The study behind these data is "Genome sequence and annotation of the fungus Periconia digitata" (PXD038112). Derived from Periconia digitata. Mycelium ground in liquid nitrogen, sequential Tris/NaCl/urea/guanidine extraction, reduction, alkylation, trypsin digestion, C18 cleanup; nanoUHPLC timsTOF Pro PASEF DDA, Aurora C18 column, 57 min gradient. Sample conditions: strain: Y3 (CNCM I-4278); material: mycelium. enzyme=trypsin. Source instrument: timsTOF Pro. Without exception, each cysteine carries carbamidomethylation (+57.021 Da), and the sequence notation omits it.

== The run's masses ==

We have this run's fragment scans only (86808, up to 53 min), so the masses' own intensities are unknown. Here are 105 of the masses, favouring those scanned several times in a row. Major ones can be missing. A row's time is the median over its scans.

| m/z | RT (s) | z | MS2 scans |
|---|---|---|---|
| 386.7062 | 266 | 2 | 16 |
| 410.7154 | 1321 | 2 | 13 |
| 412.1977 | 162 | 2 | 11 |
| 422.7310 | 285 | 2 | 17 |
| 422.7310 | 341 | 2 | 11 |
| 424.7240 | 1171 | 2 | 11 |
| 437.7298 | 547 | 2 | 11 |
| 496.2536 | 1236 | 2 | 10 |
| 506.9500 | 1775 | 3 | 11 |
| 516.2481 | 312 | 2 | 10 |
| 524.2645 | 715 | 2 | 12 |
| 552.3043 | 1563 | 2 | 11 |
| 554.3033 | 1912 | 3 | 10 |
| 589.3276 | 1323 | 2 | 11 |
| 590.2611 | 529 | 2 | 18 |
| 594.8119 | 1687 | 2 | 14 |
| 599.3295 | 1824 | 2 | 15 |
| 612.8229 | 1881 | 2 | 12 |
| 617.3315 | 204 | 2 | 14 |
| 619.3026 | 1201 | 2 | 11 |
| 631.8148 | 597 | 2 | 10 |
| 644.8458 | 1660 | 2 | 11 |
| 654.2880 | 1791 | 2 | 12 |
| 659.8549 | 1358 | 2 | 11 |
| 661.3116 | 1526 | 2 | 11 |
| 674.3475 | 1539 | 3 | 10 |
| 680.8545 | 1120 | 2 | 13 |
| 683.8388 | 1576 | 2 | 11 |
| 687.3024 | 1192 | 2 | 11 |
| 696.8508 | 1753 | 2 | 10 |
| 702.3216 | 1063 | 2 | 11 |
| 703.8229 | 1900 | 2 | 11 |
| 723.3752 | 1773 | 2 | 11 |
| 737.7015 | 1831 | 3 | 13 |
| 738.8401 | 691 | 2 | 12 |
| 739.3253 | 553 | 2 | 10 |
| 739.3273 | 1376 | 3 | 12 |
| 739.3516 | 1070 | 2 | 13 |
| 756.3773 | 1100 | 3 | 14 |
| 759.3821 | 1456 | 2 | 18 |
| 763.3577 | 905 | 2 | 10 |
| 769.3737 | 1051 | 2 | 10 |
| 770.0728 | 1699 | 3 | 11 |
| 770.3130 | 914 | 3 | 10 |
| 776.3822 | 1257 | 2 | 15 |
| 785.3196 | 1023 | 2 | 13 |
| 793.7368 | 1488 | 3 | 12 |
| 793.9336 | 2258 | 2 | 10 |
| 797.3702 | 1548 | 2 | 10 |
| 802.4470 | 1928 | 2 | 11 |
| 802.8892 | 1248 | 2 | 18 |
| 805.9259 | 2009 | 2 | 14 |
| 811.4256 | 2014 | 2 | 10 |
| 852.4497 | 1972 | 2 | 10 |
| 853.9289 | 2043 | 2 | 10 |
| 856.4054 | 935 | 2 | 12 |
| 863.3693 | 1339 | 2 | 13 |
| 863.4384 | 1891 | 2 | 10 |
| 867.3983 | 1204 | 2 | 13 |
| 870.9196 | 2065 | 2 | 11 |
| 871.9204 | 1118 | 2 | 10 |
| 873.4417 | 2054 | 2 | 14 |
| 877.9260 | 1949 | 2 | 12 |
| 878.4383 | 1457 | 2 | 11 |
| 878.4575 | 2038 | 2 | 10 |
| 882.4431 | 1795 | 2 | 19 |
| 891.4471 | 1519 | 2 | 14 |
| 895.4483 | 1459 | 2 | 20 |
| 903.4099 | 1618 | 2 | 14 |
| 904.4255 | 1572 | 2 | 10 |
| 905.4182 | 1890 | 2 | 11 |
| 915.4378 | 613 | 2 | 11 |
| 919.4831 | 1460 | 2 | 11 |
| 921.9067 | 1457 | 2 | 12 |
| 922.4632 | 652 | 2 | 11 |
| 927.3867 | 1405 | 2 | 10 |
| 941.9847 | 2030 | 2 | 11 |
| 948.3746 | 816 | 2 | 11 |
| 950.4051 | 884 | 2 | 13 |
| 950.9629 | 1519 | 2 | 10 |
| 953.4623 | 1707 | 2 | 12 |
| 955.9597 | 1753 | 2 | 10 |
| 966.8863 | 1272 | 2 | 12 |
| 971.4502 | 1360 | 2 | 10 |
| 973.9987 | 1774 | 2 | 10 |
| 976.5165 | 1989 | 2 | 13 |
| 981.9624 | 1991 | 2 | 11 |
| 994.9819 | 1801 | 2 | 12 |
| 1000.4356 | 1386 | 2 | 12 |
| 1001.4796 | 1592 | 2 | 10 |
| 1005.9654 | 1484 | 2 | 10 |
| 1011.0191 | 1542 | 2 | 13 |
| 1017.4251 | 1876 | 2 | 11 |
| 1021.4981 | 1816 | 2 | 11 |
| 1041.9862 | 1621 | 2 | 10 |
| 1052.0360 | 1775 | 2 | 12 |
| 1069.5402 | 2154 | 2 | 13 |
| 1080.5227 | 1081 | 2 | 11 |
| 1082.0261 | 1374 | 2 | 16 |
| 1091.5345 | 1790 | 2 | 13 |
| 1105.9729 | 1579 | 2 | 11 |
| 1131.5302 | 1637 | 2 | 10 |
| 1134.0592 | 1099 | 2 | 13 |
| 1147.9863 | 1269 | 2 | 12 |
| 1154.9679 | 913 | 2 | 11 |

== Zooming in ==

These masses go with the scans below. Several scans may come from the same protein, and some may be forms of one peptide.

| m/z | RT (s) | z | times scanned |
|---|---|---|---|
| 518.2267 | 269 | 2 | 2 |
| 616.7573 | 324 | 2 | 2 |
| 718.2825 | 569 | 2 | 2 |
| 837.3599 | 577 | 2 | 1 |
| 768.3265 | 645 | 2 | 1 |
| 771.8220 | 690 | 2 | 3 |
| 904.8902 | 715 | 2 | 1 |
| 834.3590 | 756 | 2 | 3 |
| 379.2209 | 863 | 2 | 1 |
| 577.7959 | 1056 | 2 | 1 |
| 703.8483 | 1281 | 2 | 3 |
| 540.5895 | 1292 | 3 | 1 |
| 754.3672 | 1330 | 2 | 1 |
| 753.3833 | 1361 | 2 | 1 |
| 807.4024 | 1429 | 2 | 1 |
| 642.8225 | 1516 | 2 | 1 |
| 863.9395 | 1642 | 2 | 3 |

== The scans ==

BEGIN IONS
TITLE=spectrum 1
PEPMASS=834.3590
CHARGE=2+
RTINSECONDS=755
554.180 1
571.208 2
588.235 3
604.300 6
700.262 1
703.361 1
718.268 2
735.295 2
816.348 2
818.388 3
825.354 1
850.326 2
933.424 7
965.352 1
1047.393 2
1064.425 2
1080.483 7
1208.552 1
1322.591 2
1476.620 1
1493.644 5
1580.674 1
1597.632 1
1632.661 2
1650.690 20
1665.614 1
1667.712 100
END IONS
Ions assigned:
604.300 y(6)
703.361 y(7) +V
818.388 y(8) +D
933.424 y(9) +D
1080.483 y(10) +F
1208.552 y(11) +Q
1322.591 y(12) +N
1493.644 y(14) +GN
1580.674 y(15) +S
588.235 b(6)
735.295 b(7) +F
850.326 b(8) +D
965.352 b(9) +D
1064.425 b(10) +V
1476.620 y(14)-NH3
571.208 b(6)-NH3
718.268 b(7)-NH3
1047.393 b(10)-NH3
825.354 precursor-H2O++
1667.712 precursor
Assignment: SSGNNQFDDVSNQAGK
Probability correct: 0.99

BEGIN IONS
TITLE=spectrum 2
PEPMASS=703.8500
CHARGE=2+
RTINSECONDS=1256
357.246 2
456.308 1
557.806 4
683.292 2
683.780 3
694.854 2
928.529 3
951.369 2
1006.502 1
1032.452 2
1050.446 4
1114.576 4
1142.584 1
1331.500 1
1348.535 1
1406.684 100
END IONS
Ions assigned:
357.246 y(3) +PLK
456.308 y(4) +V
928.529 y(8)
1114.576 y(10) +GE
557.806 y(10)++
951.369 b(8)
1050.446 b(9) +V
1032.452 b(9)-H2O
694.854 precursor-H2O++
1406.684 precursor
Assignment: YEGESHFTVPLK
Probability correct: 0.85

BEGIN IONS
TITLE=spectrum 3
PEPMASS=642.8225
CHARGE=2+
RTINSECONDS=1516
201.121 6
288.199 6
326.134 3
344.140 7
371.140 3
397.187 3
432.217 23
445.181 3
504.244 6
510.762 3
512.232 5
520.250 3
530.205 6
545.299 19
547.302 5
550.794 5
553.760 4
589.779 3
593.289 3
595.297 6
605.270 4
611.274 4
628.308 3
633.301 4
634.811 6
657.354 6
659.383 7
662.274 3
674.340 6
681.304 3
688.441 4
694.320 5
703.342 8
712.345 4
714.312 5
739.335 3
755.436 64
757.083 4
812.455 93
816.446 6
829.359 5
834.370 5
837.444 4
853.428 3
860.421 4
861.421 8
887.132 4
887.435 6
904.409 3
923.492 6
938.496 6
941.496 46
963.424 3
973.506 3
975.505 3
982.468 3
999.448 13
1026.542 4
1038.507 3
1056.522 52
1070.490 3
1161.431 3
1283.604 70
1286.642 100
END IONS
Ions assigned:
432.217 y(3) +EQR
545.299 y(4) +I
755.436 y(6) +PI
812.455 y(7) +G
941.496 y(8) +E
1056.522 y(9) +D
344.140 b(3) +DLD
530.205 b(5) +EG
853.428 b(8) +PII
982.468 b(9) +E
923.492 y(8)-H2O
1038.507 y(9)-H2O
520.250 y(9)-NH3++
326.134 b(3)-H2O
201.121 a(2)
Assignment: DLDEGPIIEQR
Probability correct: 0.99

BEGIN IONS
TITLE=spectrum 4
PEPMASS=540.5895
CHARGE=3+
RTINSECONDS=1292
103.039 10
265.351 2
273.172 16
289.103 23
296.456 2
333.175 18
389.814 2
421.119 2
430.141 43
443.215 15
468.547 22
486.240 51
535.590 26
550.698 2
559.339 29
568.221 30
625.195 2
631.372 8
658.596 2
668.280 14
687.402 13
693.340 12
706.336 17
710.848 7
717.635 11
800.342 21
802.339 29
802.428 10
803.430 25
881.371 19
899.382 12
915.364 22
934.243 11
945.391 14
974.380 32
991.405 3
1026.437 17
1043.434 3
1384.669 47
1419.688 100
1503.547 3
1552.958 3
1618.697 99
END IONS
Ions assigned:
333.175 y(3) +DAK
559.339 y(5) +IL
687.402 y(7) +GA
802.428 y(8) +D
1419.688 y(13)
486.240 b(4)-H2O
800.342 b(7)-H2O
915.364 b(8)-H2O
1043.434 b(10)-H2O
Assignment: EAFRPGCDGAILDAK
Probability correct: 0.90

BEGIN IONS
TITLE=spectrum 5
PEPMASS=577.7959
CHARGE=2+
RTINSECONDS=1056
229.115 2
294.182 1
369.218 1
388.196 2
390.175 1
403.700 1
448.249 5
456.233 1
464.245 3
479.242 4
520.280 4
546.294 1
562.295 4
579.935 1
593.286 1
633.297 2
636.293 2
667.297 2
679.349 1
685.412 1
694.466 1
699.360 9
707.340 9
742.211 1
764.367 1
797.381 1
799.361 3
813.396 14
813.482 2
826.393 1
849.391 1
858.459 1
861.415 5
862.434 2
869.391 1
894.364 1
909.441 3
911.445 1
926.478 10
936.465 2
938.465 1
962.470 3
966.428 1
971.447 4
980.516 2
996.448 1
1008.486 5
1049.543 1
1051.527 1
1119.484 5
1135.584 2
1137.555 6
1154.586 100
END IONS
Ions assigned:
294.182 y(2) +FK
448.249 y(4) +PG
562.295 y(5) +N
699.360 y(6) +H
813.396 y(7) +N
926.478 y(8) +L
520.280 y(9)++ +I
229.115 b(2) +DI
707.340 b(6)
861.415 b(8) +PG
1008.486 b(9) +F
909.441 y(8)-NH3
679.349 a(6)
1154.586 precursor
Assignment: DILNHNPGFK
Probability correct: 0.99

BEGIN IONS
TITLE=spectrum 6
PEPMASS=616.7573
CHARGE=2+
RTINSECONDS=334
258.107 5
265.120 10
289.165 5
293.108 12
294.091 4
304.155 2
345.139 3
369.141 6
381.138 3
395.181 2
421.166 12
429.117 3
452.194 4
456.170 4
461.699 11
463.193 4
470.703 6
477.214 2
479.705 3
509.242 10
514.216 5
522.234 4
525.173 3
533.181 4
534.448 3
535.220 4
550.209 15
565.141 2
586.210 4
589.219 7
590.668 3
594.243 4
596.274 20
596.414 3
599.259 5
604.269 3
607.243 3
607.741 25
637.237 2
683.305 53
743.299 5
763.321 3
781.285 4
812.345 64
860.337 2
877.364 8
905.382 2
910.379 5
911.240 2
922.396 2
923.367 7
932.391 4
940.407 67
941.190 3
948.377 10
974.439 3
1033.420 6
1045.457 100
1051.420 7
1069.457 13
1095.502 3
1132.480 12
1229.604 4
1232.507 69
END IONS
Ions assigned:
289.165 y(3) +GGR
509.242 y(5) +GY
596.274 y(6) +S
683.305 y(7) +S
812.345 y(8) +E
940.407 y(9) +Q
470.703 y(9)++
1069.457 y(10) +E
535.220 y(10)++
293.108 b(2) +YE
421.166 b(3) +Q
550.209 b(4) +E
637.237 b(5) +S
781.285 b(7) +SG
922.396 y(9)-H2O
923.367 y(9)-NH3
461.699 y(9)-H2O++
1051.420 y(10)-H2O
533.181 b(4)-NH3
265.120 a(2)
607.741 precursor-H2O++
1232.507 precursor
258.107 int(EQ)
345.139 int(QES)
Assignment: YEQESSGYGGR
Probability correct: 0.99

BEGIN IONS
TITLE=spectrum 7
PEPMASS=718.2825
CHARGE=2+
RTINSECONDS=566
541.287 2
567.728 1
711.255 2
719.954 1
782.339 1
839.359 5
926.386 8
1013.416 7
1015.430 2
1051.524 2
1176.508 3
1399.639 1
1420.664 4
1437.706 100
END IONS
Ions assigned:
782.339 y(8)
839.359 y(9) +G
926.386 y(10) +S
1013.416 y(11) +S
1176.508 y(12) +Y
711.255 b(8)
Assignment: SGDYSSGGGYGGESR
Probability correct: 0.90

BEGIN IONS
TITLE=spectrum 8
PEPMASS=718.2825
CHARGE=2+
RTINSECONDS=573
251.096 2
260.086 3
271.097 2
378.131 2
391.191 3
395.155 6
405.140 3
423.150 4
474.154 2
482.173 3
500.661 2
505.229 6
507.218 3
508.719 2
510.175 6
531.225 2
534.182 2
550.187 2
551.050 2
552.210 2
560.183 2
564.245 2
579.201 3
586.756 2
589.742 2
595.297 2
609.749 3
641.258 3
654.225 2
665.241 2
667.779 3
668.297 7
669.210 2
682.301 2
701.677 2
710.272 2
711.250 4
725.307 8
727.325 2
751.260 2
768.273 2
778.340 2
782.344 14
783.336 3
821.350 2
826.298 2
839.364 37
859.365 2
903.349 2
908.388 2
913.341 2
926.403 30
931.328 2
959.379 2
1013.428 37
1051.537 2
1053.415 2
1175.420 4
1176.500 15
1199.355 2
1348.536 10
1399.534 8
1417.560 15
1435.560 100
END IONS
The same precursor as scan 7 and at about the same time. Recurring here: that scan's b(8), y(8), y(9), y(10), y(11) and y(12).
Ions assigned:
391.191 y(3) +ESR
505.229 y(5) +GG
668.297 y(6) +Y
725.307 y(7) +G
782.344 y(8) +G
839.364 y(9) +G
926.403 y(10) +S
1013.428 y(11) +S
507.218 y(11)++
1176.500 y(12) +Y
1348.536 y(14) +GD
260.086 b(3) +SGD
423.150 b(4) +Y
510.175 b(5) +S
654.225 b(7) +SG
711.250 b(8) +G
768.273 b(9) +G
931.328 b(10) +Y
821.350 y(9)-H2O
908.388 y(10)-H2O
405.140 b(4)-H2O
579.201 b(6)-H2O
913.341 b(10)-H2O
395.155 a(4)
903.349 a(10)
1435.560 precursor
Assignment: SGDYSSGGGYGGESR
Probability correct: 0.99

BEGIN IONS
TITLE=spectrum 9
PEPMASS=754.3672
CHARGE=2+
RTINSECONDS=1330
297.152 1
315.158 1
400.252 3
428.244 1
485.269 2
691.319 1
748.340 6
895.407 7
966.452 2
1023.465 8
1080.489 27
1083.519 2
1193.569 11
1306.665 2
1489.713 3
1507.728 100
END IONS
Ions assigned:
691.319 y(6)
748.340 y(7) +G
895.407 y(8) +F
966.452 y(9) +A
1023.465 y(10) +G
1080.489 y(11) +G
1193.569 y(12) +L
1306.665 y(13) +L
428.244 b(5)
485.269 b(6) +G
297.152 b(4)-H2O
400.252 a(5)
1507.728 precursor
Assignment: GGSLLGGAFGGDDEKK
Probability correct: 0.99

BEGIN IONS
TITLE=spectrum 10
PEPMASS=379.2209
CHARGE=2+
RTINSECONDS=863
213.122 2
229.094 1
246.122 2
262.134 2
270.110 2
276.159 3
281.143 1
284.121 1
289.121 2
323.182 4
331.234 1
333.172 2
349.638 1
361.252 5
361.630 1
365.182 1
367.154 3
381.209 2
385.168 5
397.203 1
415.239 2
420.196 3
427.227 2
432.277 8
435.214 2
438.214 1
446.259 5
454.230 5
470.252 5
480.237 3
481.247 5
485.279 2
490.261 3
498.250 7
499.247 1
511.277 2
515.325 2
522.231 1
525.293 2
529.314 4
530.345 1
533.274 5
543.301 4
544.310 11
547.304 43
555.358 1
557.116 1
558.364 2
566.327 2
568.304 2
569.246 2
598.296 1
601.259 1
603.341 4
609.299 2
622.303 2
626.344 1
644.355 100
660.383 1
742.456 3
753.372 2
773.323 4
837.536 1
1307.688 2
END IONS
Ions assigned:
432.277 y(4)
547.304 y(5) +D
644.355 y(6) +P
397.203 b(4)
498.250 b(5) +T
626.344 y(6)-H2O
480.237 b(5)-H2O
284.121 int(PDA)
385.168 int(PDAT)
Assignment: LPDATLK
Probability correct: 0.90

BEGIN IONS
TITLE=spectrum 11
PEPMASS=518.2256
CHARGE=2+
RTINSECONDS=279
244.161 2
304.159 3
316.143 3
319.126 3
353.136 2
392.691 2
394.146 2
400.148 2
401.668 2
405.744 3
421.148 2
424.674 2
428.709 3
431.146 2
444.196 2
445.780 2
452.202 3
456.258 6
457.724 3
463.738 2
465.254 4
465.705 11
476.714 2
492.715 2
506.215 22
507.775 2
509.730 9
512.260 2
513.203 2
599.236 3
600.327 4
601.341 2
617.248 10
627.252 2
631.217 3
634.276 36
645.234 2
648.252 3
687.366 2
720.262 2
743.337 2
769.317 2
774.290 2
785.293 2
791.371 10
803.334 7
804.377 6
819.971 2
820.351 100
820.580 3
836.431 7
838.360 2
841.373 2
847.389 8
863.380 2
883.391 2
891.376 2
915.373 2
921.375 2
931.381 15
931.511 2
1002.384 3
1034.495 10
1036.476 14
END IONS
Ions assigned:
304.159 y(2) +ER
506.215 y(4) +SD
634.276 y(5) +Q
820.351 y(6) +W
617.248 y(5)-NH3
803.334 y(6)-NH3
931.381 y(7)-NH3
465.705 y(7)-H2O++
513.203 b(4)-NH3
Assignment: SQWQSDER
Probability correct: 0.95

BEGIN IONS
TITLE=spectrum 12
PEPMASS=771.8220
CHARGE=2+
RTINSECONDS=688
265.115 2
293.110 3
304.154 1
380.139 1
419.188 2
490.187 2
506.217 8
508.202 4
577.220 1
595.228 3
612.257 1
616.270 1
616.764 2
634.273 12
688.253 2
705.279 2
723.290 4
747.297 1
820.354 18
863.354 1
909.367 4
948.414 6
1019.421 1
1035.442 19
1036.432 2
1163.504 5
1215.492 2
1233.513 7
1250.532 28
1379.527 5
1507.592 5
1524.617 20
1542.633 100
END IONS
Against scan 11, the neutral mass is about 507.19 Da heavier. The peaks in common include that scan's y(2), y(4), y(5) and y(6).
Ions assigned:
304.154 y(2) +ER
419.188 y(3) +D
506.217 y(4) +S
634.273 y(5) +Q
820.354 y(6) +W
948.414 y(7) +Q
1035.442 y(8) +S
1163.504 y(9) +Q
1250.532 y(10) +S
293.110 b(2) +YE
380.139 b(3) +S
508.202 b(4) +Q
595.228 b(5) +S
723.290 b(6) +Q
909.367 b(7) +W
616.270 y(5)-H2O
1233.513 y(10)-NH3
616.764 y(10)-H2O++
490.187 b(4)-H2O
577.220 b(5)-H2O
705.279 b(6)-H2O
1019.421 b(8)-H2O
265.115 a(2)
1542.633 precursor
Assignment: YESQSQWQSDER
Probability correct: 0.99

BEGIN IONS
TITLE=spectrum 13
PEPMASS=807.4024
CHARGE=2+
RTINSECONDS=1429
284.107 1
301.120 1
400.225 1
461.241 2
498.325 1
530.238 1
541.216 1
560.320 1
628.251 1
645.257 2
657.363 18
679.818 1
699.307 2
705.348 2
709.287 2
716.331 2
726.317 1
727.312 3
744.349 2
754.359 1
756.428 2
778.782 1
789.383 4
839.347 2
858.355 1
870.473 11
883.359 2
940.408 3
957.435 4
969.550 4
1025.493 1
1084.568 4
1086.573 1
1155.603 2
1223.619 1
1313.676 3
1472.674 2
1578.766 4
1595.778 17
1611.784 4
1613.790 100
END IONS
Ions assigned:
461.241 y(4)
560.320 y(5) +V
657.363 y(6) +P
756.428 y(7) +V
870.473 y(8) +N
969.550 y(9) +V
1084.568 y(10) +D
1155.603 y(11) +A
1313.676 y(13) +GT
530.238 b(5)
645.257 b(6) +D
858.355 b(8) +VN
957.435 b(9) +V
705.348 y(14)-H2O++
726.317 b(7)-H2O
727.312 b(7)-NH3
940.408 b(9)-NH3
1613.790 precursor
Assignment: WNGTADVNVPVQSAR
Probability correct: 0.99

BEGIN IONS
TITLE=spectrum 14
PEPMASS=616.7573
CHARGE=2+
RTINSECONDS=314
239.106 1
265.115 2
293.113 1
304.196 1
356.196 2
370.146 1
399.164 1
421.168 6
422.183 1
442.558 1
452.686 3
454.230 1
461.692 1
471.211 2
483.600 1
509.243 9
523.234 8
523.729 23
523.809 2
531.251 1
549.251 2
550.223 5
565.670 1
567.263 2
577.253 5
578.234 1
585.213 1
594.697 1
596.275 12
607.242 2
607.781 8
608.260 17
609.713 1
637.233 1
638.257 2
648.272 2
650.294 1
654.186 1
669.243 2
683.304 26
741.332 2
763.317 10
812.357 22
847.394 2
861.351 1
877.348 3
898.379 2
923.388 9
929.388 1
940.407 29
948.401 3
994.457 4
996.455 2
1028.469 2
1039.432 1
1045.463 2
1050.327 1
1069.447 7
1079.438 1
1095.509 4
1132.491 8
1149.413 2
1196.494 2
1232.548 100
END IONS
The same precursor as scan 6 and at about the same time. Recurring here: that scan's b(3), b(5), y(5), y(6), y(7), y(8), y(9) and y(10).
Ions assigned:
509.243 y(5)
596.275 y(6) +S
683.304 y(7) +S
812.357 y(8) +E
940.407 y(9) +Q
1069.447 y(10) +E
293.113 b(2) +YE
421.168 b(3) +Q
637.233 b(5) +ES
923.388 y(9)-NH3
265.115 a(2)
Assignment: YEQESSGYGGR
Probability correct: 0.99

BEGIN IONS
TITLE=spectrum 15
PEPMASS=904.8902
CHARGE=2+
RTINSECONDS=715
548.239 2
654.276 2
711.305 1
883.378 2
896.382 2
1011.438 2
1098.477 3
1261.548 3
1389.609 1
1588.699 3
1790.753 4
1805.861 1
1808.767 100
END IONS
Ions assigned:
654.276 y(6)
883.378 y(8) +TQ
1011.438 y(9) +Q
1098.477 y(10) +S
1261.548 y(11) +Y
1389.609 y(12) +Q
1588.699 y(14) +QA
548.239 b(5)
711.305 b(6) +Y
896.382 precursor-NH3++
1808.767 precursor
Assignment: YGQAQYSQTQYSDGGR
Probability correct: 0.90

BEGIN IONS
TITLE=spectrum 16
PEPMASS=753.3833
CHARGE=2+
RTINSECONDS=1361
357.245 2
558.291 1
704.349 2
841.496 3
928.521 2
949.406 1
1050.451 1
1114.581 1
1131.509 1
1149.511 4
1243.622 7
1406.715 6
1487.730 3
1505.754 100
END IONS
Relative to scan 2, the neutral mass is about 99.07 Da heavier. Recurring here: scan 2's y(3), y(8) and y(10). Moved by the same mass: scan 2's b(8) to 1050.451 (b(9) here), b(9) to 1149.511 (b(10) here).
Ions assigned:
357.245 y(3) +PLK
841.496 y(7)
928.521 y(8) +S
1114.581 y(10) +GE
1243.622 y(11) +E
1406.715 y(12) +Y
949.406 b(8)
1050.451 b(9) +T
1149.511 b(10) +V
1131.509 b(10)-H2O
1505.754 precursor
Assignment: VYEGESHFTVPLK
Probability correct: 0.99

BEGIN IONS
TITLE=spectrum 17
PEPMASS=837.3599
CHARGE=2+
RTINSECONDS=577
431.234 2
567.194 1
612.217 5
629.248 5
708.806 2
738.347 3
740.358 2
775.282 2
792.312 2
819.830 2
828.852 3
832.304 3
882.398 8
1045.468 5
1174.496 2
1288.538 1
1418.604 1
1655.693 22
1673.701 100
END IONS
Ions assigned:
431.234 y(3) +QQR
738.347 y(6) +SGY
882.398 y(8) +GS
1045.468 y(9) +Y
1174.496 y(10) +E
1288.538 y(11) +N
708.806 y(12)++ +Q
629.248 b(5)
792.312 b(6) +Y
612.217 b(5)-NH3
775.282 b(6)-NH3
832.304 b(7)-NH3
828.852 precursor-NH3++
1673.701 precursor
Assignment: QEQNEYGSSGYQQR
Probability correct: 0.99

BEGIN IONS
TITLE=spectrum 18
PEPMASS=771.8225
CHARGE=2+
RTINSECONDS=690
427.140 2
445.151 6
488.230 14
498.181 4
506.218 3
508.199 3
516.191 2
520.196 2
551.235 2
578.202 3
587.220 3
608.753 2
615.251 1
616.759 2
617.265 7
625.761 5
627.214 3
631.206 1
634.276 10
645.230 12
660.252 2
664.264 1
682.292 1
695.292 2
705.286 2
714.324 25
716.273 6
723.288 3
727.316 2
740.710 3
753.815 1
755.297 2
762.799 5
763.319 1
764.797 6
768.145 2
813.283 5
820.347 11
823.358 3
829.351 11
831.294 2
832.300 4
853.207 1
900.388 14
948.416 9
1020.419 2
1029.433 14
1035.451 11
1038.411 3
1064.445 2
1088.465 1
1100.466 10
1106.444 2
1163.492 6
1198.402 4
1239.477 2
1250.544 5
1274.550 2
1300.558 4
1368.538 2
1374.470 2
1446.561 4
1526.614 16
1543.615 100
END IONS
The same precursor as scan 12 and at about the same time. Shared peaks include that scan's b(6), y(4), y(5), y(6), y(7), y(8), y(9) and y(10).
Ions assigned:
506.218 y(4)
634.276 y(5) +Q
820.347 y(6) +W
948.416 y(7) +Q
1035.451 y(8) +S
1163.492 y(9) +Q
1250.544 y(10) +S
625.761 y(10)++
508.199 b(4)
723.288 b(6) +SQ
1239.477 b(10)
1368.538 b(11) +E
616.759 y(10)-H2O++
617.265 y(10)-NH3++
578.202 b(5)-NH3
705.286 b(6)-H2O
1020.419 b(8)-NH3
1106.444 b(9)-H2O
695.292 a(6)
763.319 precursor-NH3++
Assignment: YESQSQWQSDER
Probability correct: 0.99

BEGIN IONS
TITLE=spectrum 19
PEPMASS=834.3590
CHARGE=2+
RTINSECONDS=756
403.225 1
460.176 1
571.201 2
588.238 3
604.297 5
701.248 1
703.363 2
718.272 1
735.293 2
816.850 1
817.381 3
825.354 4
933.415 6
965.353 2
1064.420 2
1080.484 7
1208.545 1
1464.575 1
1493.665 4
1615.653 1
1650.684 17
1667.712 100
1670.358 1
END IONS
The same precursor as scan 1 and at about the same time. Recurring here: that scan's b(9), b(10), y(6), y(7), y(9), y(10), y(11) and y(14).
Ions assigned:
403.225 y(4)
604.297 y(6) +SN
703.363 y(7) +V
933.415 y(9) +DD
1080.484 y(10) +F
1208.545 y(11) +Q
1493.665 y(14) +GNN
460.176 b(5)
588.238 b(6) +Q
735.293 b(7) +F
965.353 b(9) +DD
1064.420 b(10) +V
1464.575 b(14)
571.201 b(6)-NH3
718.272 b(7)-NH3
825.354 precursor-H2O++
1667.712 precursor
Assignment: SSGNNQFDDVSNQAGK
Probability correct: 0.99

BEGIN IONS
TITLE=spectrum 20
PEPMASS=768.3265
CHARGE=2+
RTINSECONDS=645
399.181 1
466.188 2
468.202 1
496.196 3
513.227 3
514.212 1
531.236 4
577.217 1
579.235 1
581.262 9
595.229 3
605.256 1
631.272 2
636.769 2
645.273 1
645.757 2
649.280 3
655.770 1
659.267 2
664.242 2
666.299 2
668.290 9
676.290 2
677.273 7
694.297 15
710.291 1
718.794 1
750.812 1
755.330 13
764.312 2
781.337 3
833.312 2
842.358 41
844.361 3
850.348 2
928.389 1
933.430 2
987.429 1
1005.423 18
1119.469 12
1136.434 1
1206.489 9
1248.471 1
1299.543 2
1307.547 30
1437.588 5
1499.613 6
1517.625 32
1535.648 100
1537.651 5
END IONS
Ions assigned:
581.262 y(5)
668.290 y(6) +S
755.330 y(7) +S
842.358 y(8) +S
1005.423 y(9) +Y
1119.469 y(10) +N
1206.489 y(11) +S
1307.547 y(12) +T
718.794 y(13)++ +E
531.236 b(5)
694.297 b(6) +Y
781.337 b(7) +S
987.429 y(9)-H2O
595.229 y(11)-NH3++
645.273 y(12)-H2O++
645.757 y(12)-NH3++
710.291 y(13)-NH3++
399.181 b(4)-H2O
513.227 b(5)-H2O
514.212 b(5)-NH3
676.290 b(6)-H2O
677.273 b(6)-NH3
764.312 b(7)-NH3
850.348 b(8)-H2O
1535.648 precursor
466.188 int(TSNY)
Assignment: VETSNYSSSGGYER
Probability correct: 0.99

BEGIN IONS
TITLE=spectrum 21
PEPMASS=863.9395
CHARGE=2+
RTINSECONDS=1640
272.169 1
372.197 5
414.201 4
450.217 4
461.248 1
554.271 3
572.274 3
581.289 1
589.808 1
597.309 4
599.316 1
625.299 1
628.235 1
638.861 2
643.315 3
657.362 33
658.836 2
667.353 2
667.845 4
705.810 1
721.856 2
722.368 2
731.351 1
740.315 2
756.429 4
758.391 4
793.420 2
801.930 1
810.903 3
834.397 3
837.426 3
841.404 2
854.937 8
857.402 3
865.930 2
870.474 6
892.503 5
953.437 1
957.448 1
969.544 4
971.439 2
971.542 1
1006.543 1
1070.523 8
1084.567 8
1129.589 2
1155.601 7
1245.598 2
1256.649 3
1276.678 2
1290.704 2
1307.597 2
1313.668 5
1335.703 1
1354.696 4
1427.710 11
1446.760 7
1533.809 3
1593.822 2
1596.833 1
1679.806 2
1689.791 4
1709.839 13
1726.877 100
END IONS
Against scan 13, the neutral mass is about 113.07 Da heavier. Recurring here: that scan's y(4), y(6), y(7), y(8), y(9), y(10), y(11) and y(13). Moved by the same mass: scan 13's b(5) to 643.315 (b(6) here), b(8) to 971.439 (b(9) here), b(9) to 1070.523 (b(10) here).
Ions assigned:
461.248 y(4)
657.362 y(6) +PV
756.429 y(7) +V
870.474 y(8) +N
969.544 y(9) +V
1084.567 y(10) +D
1155.601 y(11) +A
1256.649 y(12) +T
1313.668 y(13) +G
1427.710 y(14) +N
572.274 b(5)
643.315 b(6) +A
857.402 b(8) +DV
971.439 b(9) +N
1070.523 b(10) +V
554.271 b(5)-H2O
625.299 b(6)-H2O
953.437 b(9)-H2O
272.169 a(2)
854.937 precursor-H2O++
1726.877 precursor
Assignment: IWNGTADVNVPVQSAR
Probability correct: 0.99

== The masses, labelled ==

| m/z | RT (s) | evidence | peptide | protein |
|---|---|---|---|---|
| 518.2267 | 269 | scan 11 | SQWQSDER | Het-C-domain-containing protein (A0A9W4UNZ0) |
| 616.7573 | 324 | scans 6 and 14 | YEQESSGYGGR | Het-C-domain-containing protein (A0A9W4UNZ0) |
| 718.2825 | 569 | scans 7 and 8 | SGDYSSGGGYGGESR | Het-C-domain-containing protein (A0A9W4UNZ0) |
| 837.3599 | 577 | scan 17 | QEQNEYGSSGYQQR | Het-C-domain-containing protein (A0A9W4UNZ0) |
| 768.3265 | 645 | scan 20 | VETSNYSSSGGYER | Het-C-domain-containing protein (A0A9W4UNZ0) |
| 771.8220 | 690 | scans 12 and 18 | YESQSQWQSDER | Het-C-domain-containing protein (A0A9W4UNZ0) |
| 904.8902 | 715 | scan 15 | YGQAQYSQTQYSDGGR | Het-C-domain-containing protein (A0A9W4UNZ0) |
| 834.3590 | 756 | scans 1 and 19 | SSGNNQFDDVSNQAGK | Het-C-domain-containing protein (A0A9W4UNZ0) |
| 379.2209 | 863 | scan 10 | LPDATLK | AB hydrolase-1 domain-containing protein (A0A9W4XM60) |
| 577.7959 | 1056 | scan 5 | DILNHNPGFK | AB hydrolase-1 domain-containing protein (A0A9W4XM60) |
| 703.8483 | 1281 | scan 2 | YEGESHFTVPLK | AB hydrolase-1 domain-containing protein (A0A9W4XM60) |
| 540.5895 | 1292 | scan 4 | EAFRPGCDGAILDAK | AB hydrolase-1 domain-containing protein (A0A9W4XM60) |
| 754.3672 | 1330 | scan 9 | GGSLLGGAFGGDDEKK | Het-C-domain-containing protein (A0A9W4UNZ0) |
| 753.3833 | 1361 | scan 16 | VYEGESHFTVPLK | AB hydrolase-1 domain-containing protein (A0A9W4XM60) |
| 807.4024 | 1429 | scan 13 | WNGTADVNVPVQSAR | AB hydrolase-1 domain-containing protein (A0A9W4XM60) |
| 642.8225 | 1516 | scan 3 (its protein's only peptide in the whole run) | DLDEGPIIEQR | ACT domain-containing protein (A0A9W4UF16) (rests on one peptide) |
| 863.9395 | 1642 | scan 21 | IWNGTADVNVPVQSAR | AB hydrolase-1 domain-containing protein (A0A9W4XM60) |

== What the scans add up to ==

- Scans 1, 6, 7, 8, 9, 11, 12, 14, 15, 17, 18, 19 and 20: 9 peptides of Het-C-domain-containing protein (PDIGIT_LOCUS12639, A0A9W4UNZ0). These scans cover residues 597-612, 635-650, 684-699, 706-733, 739-750 and 832-857 of its 980 residues.
- Scans 2, 4, 5, 10, 13, 16 and 21: 7 peptides of AB hydrolase-1 domain-containing protein (PDIGIT_LOCUS3193, A0A9W4XM60). These scans cover residues 221-230, 239-253, 272-287 and 293-312 of its 331 residues.